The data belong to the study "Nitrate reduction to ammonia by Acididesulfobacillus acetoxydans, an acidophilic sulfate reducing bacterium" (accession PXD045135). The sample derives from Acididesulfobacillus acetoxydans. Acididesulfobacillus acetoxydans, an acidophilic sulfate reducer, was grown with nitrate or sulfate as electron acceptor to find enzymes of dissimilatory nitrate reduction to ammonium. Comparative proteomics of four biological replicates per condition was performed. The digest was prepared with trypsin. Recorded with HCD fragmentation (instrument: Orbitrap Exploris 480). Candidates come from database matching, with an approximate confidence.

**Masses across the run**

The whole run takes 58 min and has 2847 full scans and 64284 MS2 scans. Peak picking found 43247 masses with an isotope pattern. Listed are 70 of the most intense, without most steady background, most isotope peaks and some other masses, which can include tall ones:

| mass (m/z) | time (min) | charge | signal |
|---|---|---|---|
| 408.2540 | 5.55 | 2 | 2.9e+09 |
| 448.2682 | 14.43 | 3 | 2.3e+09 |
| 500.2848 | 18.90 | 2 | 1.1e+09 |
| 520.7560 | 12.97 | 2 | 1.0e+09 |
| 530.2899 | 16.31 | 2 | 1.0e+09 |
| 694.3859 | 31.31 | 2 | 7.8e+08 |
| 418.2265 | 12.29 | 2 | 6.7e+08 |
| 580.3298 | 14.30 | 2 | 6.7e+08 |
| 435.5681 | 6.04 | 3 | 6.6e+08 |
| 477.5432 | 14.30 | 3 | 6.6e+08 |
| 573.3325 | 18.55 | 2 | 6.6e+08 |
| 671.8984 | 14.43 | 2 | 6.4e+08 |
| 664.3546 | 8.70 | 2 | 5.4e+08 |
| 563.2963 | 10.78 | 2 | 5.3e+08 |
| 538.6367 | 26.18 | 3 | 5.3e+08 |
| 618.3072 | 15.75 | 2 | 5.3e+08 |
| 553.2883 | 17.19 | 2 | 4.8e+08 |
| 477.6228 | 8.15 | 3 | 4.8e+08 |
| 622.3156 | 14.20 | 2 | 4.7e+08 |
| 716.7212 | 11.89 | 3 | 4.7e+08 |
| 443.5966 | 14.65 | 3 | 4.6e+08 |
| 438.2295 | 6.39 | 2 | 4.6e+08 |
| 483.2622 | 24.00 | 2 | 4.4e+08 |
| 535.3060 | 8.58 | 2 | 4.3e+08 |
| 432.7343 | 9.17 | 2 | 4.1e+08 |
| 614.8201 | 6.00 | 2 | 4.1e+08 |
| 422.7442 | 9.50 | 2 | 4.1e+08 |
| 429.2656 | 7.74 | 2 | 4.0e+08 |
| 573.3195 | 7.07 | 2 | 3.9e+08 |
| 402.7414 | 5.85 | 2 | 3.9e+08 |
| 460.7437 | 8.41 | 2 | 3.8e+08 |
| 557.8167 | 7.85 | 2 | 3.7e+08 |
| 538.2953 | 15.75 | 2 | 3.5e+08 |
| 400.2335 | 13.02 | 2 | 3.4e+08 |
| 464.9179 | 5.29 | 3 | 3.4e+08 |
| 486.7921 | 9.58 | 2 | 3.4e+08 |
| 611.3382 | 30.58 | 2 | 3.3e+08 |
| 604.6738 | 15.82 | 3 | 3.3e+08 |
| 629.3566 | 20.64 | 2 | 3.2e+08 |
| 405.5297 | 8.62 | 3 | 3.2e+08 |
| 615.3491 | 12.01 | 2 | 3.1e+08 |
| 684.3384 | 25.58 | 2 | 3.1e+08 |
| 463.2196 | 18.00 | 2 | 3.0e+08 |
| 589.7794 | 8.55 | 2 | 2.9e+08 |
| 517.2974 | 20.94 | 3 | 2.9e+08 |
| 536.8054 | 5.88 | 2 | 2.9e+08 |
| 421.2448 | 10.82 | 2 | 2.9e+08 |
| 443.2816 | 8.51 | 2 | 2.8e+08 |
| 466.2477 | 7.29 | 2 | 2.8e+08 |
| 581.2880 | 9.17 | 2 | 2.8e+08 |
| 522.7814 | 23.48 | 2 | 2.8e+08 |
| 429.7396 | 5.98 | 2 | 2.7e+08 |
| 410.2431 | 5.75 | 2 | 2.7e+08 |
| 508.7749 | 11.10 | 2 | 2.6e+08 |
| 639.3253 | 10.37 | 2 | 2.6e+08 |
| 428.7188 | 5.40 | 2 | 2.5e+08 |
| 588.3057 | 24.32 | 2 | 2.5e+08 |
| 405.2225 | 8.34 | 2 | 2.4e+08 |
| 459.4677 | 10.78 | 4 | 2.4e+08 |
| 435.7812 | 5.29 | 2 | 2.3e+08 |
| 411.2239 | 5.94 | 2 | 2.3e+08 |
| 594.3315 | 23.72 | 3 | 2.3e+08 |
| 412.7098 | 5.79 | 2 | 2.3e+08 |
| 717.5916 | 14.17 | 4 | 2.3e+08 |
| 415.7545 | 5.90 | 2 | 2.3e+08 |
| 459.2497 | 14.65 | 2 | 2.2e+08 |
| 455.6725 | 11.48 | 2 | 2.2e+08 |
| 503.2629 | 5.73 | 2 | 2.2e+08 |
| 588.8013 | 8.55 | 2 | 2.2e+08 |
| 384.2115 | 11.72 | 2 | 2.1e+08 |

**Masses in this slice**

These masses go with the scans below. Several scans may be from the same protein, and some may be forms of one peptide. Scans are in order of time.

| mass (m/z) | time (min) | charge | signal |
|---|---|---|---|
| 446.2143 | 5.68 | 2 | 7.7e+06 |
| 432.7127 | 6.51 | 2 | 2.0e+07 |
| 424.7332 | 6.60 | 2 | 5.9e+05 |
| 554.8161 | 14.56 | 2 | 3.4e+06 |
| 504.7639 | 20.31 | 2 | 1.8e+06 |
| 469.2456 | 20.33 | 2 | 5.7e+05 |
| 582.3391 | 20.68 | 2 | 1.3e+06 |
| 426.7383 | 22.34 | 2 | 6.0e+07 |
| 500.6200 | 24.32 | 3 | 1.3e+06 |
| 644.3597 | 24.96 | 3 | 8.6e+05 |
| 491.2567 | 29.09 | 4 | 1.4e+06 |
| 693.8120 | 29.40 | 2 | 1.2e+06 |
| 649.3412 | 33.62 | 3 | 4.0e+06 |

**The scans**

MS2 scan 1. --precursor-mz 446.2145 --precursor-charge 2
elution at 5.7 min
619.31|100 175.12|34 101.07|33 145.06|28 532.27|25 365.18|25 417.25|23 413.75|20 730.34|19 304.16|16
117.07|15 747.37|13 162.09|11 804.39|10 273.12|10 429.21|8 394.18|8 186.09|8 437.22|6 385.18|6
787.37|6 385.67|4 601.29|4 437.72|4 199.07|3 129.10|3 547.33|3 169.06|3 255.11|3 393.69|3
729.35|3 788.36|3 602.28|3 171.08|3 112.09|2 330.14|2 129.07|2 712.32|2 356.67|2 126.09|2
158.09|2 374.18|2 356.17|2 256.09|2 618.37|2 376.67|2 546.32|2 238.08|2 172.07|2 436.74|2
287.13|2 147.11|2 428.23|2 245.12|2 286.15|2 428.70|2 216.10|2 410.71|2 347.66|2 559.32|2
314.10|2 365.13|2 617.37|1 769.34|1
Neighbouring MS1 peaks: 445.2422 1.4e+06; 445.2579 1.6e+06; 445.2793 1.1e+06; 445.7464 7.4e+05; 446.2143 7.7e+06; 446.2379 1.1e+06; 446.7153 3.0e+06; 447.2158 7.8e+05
Possible peptides:
* SGQSDLER, almost certain
Protein: CobQ/CobB/MinD/ParA nucleotide binding domain protein (DEACI_4122, A0A8S0WAB2)
Fragment assignments: 101.07 immonium Q | 112.09 immonium R-NH3 | 117.07 a2+ | 145.06 b2+ | 158.09 y1-NH3+ | 175.12 y1+ | 186.09 int(GQ) | 216.10 int(QS) | 245.12 a3+ | 255.11 b3-H2O+ | 256.09 b3-NH3+ | 273.12 b3+ | 286.15 y2-H2O+ | 287.13 y2-NH3+ | 304.16 y2+ | 365.18 y6-H2O++ | 374.18 y6++ | 393.69 y7-H2O++ | 394.18 y7-NH3++ | 417.25 y3+ | 532.27 y4+ | 601.29 y5-H2O+ | 602.28 y5-NH3+ | 619.31 y5+ | 730.34 y6-NH3+ | 747.37 y6+ | 787.37 y7-NH3+ | 804.39 y7+

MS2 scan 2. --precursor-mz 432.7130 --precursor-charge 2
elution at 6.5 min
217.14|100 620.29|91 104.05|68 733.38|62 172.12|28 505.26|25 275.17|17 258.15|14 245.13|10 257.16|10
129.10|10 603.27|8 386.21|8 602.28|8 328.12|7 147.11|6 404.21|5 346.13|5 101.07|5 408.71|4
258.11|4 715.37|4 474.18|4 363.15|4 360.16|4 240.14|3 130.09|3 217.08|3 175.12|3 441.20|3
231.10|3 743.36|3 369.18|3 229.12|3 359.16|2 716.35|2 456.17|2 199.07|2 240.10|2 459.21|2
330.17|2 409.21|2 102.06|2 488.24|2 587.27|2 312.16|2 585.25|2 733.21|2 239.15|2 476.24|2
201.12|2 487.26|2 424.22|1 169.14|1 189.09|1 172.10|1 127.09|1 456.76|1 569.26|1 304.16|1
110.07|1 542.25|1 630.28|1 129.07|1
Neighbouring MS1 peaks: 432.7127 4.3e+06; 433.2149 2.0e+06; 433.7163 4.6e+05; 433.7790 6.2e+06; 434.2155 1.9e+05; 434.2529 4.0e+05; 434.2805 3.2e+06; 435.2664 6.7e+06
Possible peptides:
* MLDTEQK, almost certain
Protein: Small ribosomal subunit protein uS15 (rpsO, A0A8S0VY29)
Fragment assignments: 101.07 immonium Q | 102.06 immonium E | 104.05 immonium M | 129.10 y1-H2O+ | 130.09 y1-NH3+ | 147.11 y1+ | 189.09 int(DT-CO) | 199.07 int(DT-H2O) | 201.12 int(LD-CO) | 217.08 int(DT) | 217.14 a2+ | 229.12 int(LD) | 231.10 int(TE) | 240.10 int(EQ-H2O) | 245.13 b2+ | 257.16 y2-H2O+ | 258.11 int(EQ) | 258.15 y2-NH3+ | 275.17 y2+ | 312.16 int(LDT-H2O) | 328.12 int(DTE-H2O) | 330.17 int(LDT) | 346.13 int(DTE) | 359.16 int(TEQ) | 360.16 b3+ | 386.21 y3-H2O+ | 404.21 y3+ | 459.21 int(LDTE) | 474.18 int(DTEQ) | 487.26 y4-H2O+ | 488.24 y4-NH3+ | 505.26 y4+ | 602.28 y5-H2O+ | 603.27 y5-NH3+ | 620.29 y5+ | 715.37 y6-H2O+ | 716.35 y6-NH3+ | 733.38 y6+

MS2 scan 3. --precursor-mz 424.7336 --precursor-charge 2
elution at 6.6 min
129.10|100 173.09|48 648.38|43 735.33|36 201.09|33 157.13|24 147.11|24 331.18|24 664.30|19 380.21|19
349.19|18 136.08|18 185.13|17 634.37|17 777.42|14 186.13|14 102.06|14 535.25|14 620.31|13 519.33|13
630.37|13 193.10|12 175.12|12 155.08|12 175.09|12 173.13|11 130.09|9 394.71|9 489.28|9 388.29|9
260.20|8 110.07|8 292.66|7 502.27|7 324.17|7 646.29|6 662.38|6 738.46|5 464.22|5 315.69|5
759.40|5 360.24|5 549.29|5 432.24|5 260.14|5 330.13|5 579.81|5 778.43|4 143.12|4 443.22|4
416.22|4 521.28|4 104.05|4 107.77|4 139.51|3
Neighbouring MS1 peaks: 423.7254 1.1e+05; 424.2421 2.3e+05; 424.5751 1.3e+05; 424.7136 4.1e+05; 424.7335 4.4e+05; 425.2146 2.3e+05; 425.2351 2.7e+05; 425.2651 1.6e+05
Possible peptides:
* AEEMKLK, almost certain
Protein: Purine nucleoside phosphorylase DeoD-type (deoD, A0A8S0XBQ0)
Fragment assignments: 102.06 immonium E | 104.05 immonium M | 129.10 y1-H2O+ | 130.09 y1-NH3+ | 147.11 y1+ | 173.09 a2+ | 201.09 b2+ | 260.20 y2+ | 315.69 y5-H2O++ | 330.13 b3+ | 380.21 y6-H2O++ | 388.29 y3+ | 416.22 precursor-NH3++ | 502.27 int(EMKL) | 519.33 y4+ | 630.37 y5-H2O+ | 648.38 y5+ | 759.40 y6-H2O+ | 777.42 y6+

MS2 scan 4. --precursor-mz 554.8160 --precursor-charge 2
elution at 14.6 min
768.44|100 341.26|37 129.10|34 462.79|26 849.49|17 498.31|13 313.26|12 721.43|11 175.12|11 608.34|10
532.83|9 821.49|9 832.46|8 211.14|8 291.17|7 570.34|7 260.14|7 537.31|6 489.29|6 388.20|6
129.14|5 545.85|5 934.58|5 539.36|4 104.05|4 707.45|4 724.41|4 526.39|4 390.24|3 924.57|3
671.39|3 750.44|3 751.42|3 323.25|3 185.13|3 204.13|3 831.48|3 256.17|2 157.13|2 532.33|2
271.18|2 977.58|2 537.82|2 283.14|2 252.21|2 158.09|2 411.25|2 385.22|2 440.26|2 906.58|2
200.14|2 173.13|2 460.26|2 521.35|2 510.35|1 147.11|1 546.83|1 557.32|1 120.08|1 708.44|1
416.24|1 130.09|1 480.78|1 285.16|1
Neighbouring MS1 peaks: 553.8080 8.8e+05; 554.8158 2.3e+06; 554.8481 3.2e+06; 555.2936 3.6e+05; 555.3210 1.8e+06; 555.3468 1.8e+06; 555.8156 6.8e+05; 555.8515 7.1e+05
Possible peptides:
* MKQIAFVSGK, almost certain
Protein: CobQ/CobB/MinD/ParA nucleotide binding domain protein (DEACI_4122, A0A8S0WAB2)
Fragment assignments: 104.05 immonium M | 120.08 immonium F | 129.10 y1-H2O+ | 130.09 y1-NH3+ | 147.11 y1+ | 204.13 y2+ | 260.14 b2+ | 291.17 y3+ | 388.20 b3+ | 390.24 y4+ | 416.24 y8-H2O++ | 460.26 int(QIAF) | 480.78 y9-NH3++ | 489.29 y9++ | 537.31 y5+ | 608.34 y6+ | 721.43 y7+ | 831.48 y8-H2O+ | 832.46 y8-NH3+ | 849.49 y8+ | 977.58 y9+

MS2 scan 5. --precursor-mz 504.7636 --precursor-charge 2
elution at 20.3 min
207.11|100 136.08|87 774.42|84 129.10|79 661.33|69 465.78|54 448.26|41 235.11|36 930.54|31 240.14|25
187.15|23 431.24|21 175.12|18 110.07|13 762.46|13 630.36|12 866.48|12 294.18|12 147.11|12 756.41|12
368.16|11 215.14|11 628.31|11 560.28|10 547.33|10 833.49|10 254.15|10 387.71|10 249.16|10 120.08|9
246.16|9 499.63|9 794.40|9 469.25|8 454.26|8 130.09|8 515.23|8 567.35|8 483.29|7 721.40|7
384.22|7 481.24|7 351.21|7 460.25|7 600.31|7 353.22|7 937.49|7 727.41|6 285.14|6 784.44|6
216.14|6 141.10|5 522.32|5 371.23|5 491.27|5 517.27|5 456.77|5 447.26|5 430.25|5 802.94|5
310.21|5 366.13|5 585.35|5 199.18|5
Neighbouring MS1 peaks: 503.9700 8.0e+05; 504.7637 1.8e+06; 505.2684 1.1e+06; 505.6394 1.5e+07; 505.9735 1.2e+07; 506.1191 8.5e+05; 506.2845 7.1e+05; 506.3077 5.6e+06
Possible peptides:
* AYLTEHFK, almost certain
Protein: Small ribosomal subunit protein uS15 (rpsO, A0A8S0VY29)
Fragment assignments: 110.07 immonium H | 120.08 immonium F | 129.10 y1-H2O+ | 130.09 y1-NH3+ | 136.08 immonium Y | 147.11 y1+ | 187.15 int(LT-CO) | 207.11 a2+ | 215.14 int(LT) | 235.11 b2+ | 285.14 int(HF) | 294.18 y2+ | 368.16 int(TEH) | 387.71 y6++ | 431.24 y3+ | 460.25 y7-H2O++ | 469.25 y7++ | 481.24 int(LTEH) | 515.23 int(TEHF) | 560.28 y4+ | 661.33 y5+ | 756.41 y6-H2O+ | 774.42 y6+ | 937.49 y7+

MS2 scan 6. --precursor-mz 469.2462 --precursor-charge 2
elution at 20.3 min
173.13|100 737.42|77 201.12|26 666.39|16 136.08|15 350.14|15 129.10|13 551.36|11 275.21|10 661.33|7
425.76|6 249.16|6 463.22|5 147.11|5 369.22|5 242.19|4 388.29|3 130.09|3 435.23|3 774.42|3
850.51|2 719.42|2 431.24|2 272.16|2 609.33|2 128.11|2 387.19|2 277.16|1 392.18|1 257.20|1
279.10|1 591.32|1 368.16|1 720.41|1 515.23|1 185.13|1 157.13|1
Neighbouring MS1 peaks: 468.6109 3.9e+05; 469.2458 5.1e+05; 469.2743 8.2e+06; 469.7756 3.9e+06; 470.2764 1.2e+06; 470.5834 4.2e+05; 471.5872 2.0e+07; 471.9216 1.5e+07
Compared with scan 5, this peptide measures about 71.03 Da lighter. The two peak together, so the shorter may have broken off the longer in the ion source. The peaks in common include that scan's y1+, y3+, y5+ and y6+.
Possible peptides:
* YLTEHFK, about even
Protein: Small ribosomal subunit protein uS15 (rpsO, A0A8S0VY29), if the peptide is right
Fragment assignments: 129.10 y1-H2O+ | 130.09 y1-NH3+ | 136.08 immonium Y | 147.11 y1+ | 249.16 a2+ | 277.16 b2+ | 387.19 b6-H2O++ | 431.24 y3+ | 661.33 y5+ | 774.42 y6+

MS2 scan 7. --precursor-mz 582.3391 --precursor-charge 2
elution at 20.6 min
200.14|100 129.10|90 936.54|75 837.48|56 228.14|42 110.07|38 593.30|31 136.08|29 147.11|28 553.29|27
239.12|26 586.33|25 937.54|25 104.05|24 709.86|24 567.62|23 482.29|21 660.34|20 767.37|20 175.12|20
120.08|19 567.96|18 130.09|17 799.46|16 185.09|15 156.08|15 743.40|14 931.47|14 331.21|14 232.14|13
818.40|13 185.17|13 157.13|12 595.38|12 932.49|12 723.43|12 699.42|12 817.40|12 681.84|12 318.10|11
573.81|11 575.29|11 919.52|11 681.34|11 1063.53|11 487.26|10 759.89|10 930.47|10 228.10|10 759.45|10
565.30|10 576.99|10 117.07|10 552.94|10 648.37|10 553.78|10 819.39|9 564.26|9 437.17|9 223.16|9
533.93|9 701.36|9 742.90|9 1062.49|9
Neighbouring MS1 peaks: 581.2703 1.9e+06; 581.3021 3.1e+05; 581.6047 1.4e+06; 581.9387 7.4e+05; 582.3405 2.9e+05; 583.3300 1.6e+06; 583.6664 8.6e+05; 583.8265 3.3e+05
Possible peptides:
* NIVNQLGLRH, almost certain
Protein: Small ribosomal subunit protein uS15 (rpsO, A0A8S0VY29)
Fragment assignments: 110.07 immonium H | 156.08 y1+ | 200.14 a2+ | 228.14 b2+ | 482.29 y4+ | 723.43 y6+ | 837.48 y7+ | 919.52 y8-NH3+ | 936.54 y8+

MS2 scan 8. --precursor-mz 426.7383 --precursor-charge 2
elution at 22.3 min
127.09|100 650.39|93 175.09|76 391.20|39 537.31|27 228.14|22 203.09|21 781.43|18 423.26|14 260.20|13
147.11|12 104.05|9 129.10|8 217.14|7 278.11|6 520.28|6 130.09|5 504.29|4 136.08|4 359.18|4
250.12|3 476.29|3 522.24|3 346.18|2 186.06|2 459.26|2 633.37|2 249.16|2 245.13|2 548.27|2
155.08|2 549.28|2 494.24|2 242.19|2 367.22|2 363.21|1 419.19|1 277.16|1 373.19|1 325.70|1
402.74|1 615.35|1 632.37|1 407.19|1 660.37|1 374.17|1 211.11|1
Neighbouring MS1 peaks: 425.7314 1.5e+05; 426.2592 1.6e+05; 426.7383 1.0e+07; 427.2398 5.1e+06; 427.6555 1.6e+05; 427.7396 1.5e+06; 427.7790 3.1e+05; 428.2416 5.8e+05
Possible peptides:
* AMLNYLK, highly likely
Protein: Small ribosomal subunit protein uS15 (rpsO, A0A8S0VY29)
Fragment assignments: 104.05 immonium M | 129.10 y1-H2O+ | 130.09 y1-NH3+ | 136.08 immonium Y | 147.11 y1+ | 175.09 a2+ | 203.09 b2+ | 217.14 int(ML-CO) | 228.14 int(LN) | 242.19 y2-H2O+ | 245.13 int(ML) | 249.16 int(YL-CO) | 250.12 int(NY-CO) | 260.20 y2+ | 277.16 int(YL) | 278.11 int(NY) | 325.70 y5++ | 359.18 int(MLN) | 391.20 int(LNY) | 423.26 y3+ | 504.29 int(LNYL) | 520.28 y4-NH3+ | 522.24 int(MLNY) | 537.31 y4+ | 633.37 y5-NH3+ | 650.39 y5+ | 781.43 y6+

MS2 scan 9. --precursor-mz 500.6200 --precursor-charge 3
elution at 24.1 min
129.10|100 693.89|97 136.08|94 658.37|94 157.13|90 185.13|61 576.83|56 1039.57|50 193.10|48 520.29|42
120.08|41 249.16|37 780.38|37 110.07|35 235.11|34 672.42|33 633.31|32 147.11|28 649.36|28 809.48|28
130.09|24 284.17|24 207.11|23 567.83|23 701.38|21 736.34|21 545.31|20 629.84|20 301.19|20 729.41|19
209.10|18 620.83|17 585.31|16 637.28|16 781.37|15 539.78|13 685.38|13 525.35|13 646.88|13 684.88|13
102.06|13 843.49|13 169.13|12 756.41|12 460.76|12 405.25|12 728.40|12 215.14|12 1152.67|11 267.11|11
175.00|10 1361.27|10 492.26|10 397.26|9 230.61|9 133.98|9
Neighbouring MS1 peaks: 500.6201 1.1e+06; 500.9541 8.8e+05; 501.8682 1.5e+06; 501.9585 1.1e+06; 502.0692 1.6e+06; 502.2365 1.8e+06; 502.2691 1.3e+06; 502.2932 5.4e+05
Possible peptides:
* IAYLTEHFKLHK, almost certain
Protein: Small ribosomal subunit protein uS15 (rpsO, A0A8S0VY29)
Fragment assignments: 102.06 immonium E | 110.07 immonium H | 120.08 immonium F | 129.10 y1-H2O+ | 130.09 y1-NH3+ | 136.08 immonium Y | 147.11 y1+ | 157.13 a2+ | 185.13 b2+ | 207.11 int(AY-CO) | 215.14 int(LT) | 235.11 int(AY) | 267.11 int(EH) | 284.17 y2+ | 397.26 y3+ | 405.25 y6++ | 460.76 y7-H2O++ | 520.29 y8++ | 525.35 y4+ | 567.83 y9-H2O++ | 576.83 y9++ | 649.36 y10-H2O++ | 658.37 y10++ | 672.42 y5+ | 684.88 y11-H2O++ | 685.38 y11-NH3++ | 693.89 y11++ | 809.48 y6+ | 1039.57 y8+ | 1152.67 y9+

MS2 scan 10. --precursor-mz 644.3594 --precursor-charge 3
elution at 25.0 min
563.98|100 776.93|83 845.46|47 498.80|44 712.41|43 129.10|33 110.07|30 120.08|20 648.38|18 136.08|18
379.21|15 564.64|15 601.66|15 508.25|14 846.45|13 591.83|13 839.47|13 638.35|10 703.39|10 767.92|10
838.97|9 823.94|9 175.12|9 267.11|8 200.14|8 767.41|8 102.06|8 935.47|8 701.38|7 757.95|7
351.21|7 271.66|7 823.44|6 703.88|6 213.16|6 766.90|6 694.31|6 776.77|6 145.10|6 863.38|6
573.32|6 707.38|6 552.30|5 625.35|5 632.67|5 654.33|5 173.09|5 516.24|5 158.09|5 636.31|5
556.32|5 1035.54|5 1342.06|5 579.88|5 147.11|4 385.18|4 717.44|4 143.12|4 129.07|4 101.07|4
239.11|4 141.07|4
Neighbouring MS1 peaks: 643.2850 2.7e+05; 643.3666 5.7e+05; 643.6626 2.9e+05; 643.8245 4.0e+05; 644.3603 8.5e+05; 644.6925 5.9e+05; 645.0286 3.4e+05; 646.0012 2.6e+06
Possible peptides:
* GAIHEQIADVILERNPR, almost certain
Protein: Glycosyl transferase 2 protein (DEACI_0545, A0A8S0VW19)
Fragment assignments: 101.07 a2+ | 102.06 immonium E | 110.07 immonium H | 129.07 b2+ | 158.09 y1-NH3+ | 175.12 y1+ | 213.16 int(VI) | 239.11 int(HE-CO) | 267.11 int(HE) | 271.66 y4++ | 351.21 a4+ | 379.21 b4+ | 498.80 y8++ | 508.25 b5+ | 556.32 y9++ | 563.98 y14+++ | 591.83 y10++ | 625.35 y16+++ | 636.31 b6+ | 638.35 precursor-H2O+++ | 648.38 y11++ | 654.33 y5-NH3+ | 712.41 y12++ | 767.92 y13-H2O++ | 776.93 y13++ | 845.46 y14++ | 935.47 b9+

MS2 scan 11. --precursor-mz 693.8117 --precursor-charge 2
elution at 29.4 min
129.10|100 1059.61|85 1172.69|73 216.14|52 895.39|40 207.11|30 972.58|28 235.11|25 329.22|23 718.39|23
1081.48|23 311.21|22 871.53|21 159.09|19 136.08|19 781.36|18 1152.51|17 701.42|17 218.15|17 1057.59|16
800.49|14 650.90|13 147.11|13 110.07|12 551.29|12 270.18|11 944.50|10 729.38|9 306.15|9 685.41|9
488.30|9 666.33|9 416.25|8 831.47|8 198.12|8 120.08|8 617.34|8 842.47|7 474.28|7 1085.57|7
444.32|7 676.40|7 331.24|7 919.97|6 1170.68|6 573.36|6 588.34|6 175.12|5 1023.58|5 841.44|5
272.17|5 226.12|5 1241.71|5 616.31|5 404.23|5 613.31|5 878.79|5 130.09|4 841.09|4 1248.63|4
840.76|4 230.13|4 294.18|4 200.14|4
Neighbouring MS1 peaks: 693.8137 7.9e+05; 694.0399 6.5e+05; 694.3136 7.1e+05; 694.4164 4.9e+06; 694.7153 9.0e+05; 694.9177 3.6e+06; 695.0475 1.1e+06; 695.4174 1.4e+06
Possible peptides:
* SFAWNDDFSAAR, almost certain
Protein: Glycosyl transferase 2 protein (DEACI_0545, A0A8S0VW19)
Fragment assignments: 120.08 immonium F | 159.09 immonium W | 175.12 y1+ | 207.11 a2+ | 235.11 b2+ | 306.15 b3+ | 404.23 y4+ | 551.29 y5+ | 666.33 y6+ | 781.36 y7+ | 895.39 y8+ | 1081.48 y9+ | 1152.51 y10+
Apparently also in the isolation window: SKLSTAVQELIAK/2 at m/z 694.41, with 147.11 y1+ | 216.14 b2+ | 218.15 y2+ | 329.22 b3+ | 331.24 y3+ | 416.25 b4+ | 444.32 y4+ | 573.36 y5+ | 588.34 b6+ | 701.42 y6+ | 800.49 y7+ | 871.53 y8+ | 972.58 y9+ | 1057.59 b10+ | 1059.61 y10+ | 1170.68 b11+ | 1172.69 y11+ | 1241.71 b12+

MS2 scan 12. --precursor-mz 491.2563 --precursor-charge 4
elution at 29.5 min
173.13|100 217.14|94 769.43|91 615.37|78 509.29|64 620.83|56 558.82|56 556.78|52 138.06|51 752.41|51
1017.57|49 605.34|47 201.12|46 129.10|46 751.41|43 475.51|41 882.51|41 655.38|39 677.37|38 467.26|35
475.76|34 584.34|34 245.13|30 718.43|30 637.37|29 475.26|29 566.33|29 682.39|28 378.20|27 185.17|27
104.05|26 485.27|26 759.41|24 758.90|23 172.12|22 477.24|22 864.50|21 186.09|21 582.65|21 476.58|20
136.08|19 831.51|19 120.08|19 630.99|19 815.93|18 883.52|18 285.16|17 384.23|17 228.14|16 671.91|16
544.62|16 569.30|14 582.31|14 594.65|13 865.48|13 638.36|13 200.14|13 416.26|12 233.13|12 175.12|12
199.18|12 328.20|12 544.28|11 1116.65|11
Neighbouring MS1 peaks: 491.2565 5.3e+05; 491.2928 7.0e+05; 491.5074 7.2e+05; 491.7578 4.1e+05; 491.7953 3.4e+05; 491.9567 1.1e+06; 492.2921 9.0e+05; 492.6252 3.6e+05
Possible peptides:
* AM(ox)LNYLKELDFNRYR, almost certain
Protein: Small ribosomal subunit protein uS15 (rpsO, A0A8S0VY29)
Fragment assignments: 104.05 immonium M | 120.08 immonium F | 136.08 immonium Y | 175.12 y1+ | 378.20 y5++ | 475.26 precursor-CH4SO++++ | 475.51 precursor-CH4SO++++ isotope | 475.76 precursor-CH4SO++++ 2nd isotope | 544.28 y12+++ | 544.62 y12+++ isotope | 556.78 y8++ | 620.83 y9++ | 630.99 y14+++ | 677.37 y10++ | 758.90 y11++ | 759.41 y11++ isotope | 815.93 y12++

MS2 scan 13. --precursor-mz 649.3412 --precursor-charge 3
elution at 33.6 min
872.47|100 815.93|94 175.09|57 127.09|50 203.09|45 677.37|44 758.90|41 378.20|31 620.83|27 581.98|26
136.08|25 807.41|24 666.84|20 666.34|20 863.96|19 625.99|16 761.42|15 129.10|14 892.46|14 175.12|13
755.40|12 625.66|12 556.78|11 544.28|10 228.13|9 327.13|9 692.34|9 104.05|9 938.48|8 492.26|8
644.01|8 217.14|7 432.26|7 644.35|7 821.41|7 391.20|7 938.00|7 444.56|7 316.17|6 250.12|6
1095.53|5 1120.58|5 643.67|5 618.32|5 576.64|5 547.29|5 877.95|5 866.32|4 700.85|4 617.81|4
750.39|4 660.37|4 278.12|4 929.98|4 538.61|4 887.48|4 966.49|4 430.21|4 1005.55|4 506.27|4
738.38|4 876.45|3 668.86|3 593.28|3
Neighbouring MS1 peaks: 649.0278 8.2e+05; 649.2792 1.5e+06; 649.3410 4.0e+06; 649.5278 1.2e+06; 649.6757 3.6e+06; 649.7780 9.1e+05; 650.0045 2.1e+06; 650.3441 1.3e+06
Against scan 12, this peptide measures about 15.99 Da lighter. The peaks in common include scan 12's y1+, y5++, y8++, y9++, y10++, y11++, y12++ and y12+++. Moved by the same mass, divided by the ion's charge: that scan's y14+++ to 625.66.
Possible peptides:
* AMLNYLKELDFNRYR, almost certain
Protein: Small ribosomal subunit protein uS15 (rpsO, A0A8S0VY29)
Fragment assignments: 104.05 immonium M | 136.08 immonium Y | 175.09 a2+ | 175.12 y1+ | 203.09 b2+ | 228.13 int(LN) | 250.12 int(NY-CO) | 278.12 int(NY) | 316.17 b3+ | 378.20 y5++ | 391.20 int(LNY) | 430.21 b4+ | 492.26 y7++ | 544.28 y12+++ | 556.78 y8++ | 581.98 y13+++ | 593.28 b5+ | 620.83 y9++ | 625.66 y14+++ | 625.99 y14+++ isotope | 643.67 precursor-NH3+++ | 644.01 precursor-NH3+++ isotope | 668.86 y10-NH3++ | 677.37 y10++ | 738.38 y5-NH3+ | 750.39 y11-NH3++ | 755.40 y5+ | 758.90 y11++ | 807.41 y12-NH3++ | 815.93 y12++ | 863.96 y13-NH3++ | 872.47 y13++ | 966.49 y7-NH3+ | 1095.53 y8-NH3+

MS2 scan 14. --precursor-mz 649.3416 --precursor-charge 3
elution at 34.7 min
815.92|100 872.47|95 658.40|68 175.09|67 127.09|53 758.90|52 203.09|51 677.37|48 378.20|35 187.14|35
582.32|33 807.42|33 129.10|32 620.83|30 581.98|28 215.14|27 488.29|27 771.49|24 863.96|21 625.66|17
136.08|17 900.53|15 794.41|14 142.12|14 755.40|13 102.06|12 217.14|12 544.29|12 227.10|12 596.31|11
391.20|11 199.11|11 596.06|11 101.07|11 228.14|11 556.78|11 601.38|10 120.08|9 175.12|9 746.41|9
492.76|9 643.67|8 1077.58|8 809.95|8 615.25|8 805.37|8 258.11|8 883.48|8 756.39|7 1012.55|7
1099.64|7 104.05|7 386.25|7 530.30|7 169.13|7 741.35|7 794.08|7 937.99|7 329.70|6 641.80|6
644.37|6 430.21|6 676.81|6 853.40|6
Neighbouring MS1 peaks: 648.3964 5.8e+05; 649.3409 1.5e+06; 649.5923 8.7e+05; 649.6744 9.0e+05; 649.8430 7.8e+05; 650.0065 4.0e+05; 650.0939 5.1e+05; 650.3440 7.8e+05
Same precursor as scan 13. The peaks in common include scan 13's y9++, y10++, y11++, y12++, y12+++, y13++, y13+++ and y14+++.
Possible peptides:
* AMLNYLKELDFNRYR, almost certain
Protein: Small ribosomal subunit protein uS15 (rpsO, A0A8S0VY29)
Fragment assignments: 102.06 immonium E | 104.05 immonium M | 120.08 immonium F | 136.08 immonium Y | 175.09 a2+ | 175.12 y1+ | 203.09 b2+ | 228.14 int(LN) | 378.20 y5++ | 391.20 int(LNY) | 430.21 b4+ | 544.29 y12+++ | 556.78 y8++ | 581.98 y13+++ | 582.32 y13+++ isotope | 596.31 b10++ | 620.83 y9++ | 625.66 y14+++ | 643.67 precursor-NH3+++ | 677.37 y10++ | 755.40 y5+ | 758.90 y11++ | 807.42 y12-NH3++ | 815.92 y12++ | 853.40 y6-NH3+ | 863.96 y13-NH3++ | 872.47 y13++ | 937.99 y14++
Apparently also in the isolation window: LTPEMEQFKYEVAQEIGIANRK/4 at m/z 649.34, with 215.14 b2+ | 488.29 y4+ | 601.38 y5+ | 658.40 y6+ | 771.49 y7+ | 900.53 y8+

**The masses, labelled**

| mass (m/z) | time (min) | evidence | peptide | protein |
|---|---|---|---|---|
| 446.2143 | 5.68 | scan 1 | SGQSDLER | CobQ/CobB/MinD/ParA nucleotide binding domain protein (A0A8S0WAB2) |
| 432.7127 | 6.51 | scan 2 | MLDTEQK | rpsO |
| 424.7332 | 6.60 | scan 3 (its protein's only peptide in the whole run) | AEEMKLK | deoD (rests on one peptide) |
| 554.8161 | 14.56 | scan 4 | MKQIAFVSGK | CobQ/CobB/MinD/ParA nucleotide binding domain protein (A0A8S0WAB2) |
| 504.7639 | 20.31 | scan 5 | AYLTEHFK | rpsO |
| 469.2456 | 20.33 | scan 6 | YLTEHFK (uncertain) | rpsO, if the peptide is right |
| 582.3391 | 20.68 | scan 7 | NIVNQLGLRH | rpsO |
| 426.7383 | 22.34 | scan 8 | AMLNYLK | rpsO |
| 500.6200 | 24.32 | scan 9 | IAYLTEHFKLHK | rpsO |
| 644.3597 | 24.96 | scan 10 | GAIHEQIADVILERNPR | Glycosyl transferase 2 protein (A0A8S0VW19) |
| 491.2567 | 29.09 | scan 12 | AM(ox)LNYLKELDFNRYR | rpsO |
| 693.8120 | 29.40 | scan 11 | SFAWNDDFSAAR | Glycosyl transferase 2 protein (A0A8S0VW19) |
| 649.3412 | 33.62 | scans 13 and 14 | AMLNYLKELDFNRYR | rpsO |

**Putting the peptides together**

- Scans 1 and 4: 2 peptides of CobQ/CobB/MinD/ParA nucleotide binding domain protein (DEACI_4122, A0A8S0WAB2). These scans cover residues 1-10 and 193-200 of its 290 residues.
- Scans 2, 5, 7, 8, 9, 12, 13 and 14: 6 peptides of Small ribosomal subunit protein uS15 (rpsO, A0A8S0VY29). These scans cover residues 1-7, 35-46 and 64-88 of its 88 residues. Scan 6 may belong here too.
- Scans 10 and 11: 2 peptides of Glycosyl transferase 2 protein (DEACI_0545, A0A8S0VW19). These scans cover residues 56-67 and 146-162 of its 665 residues.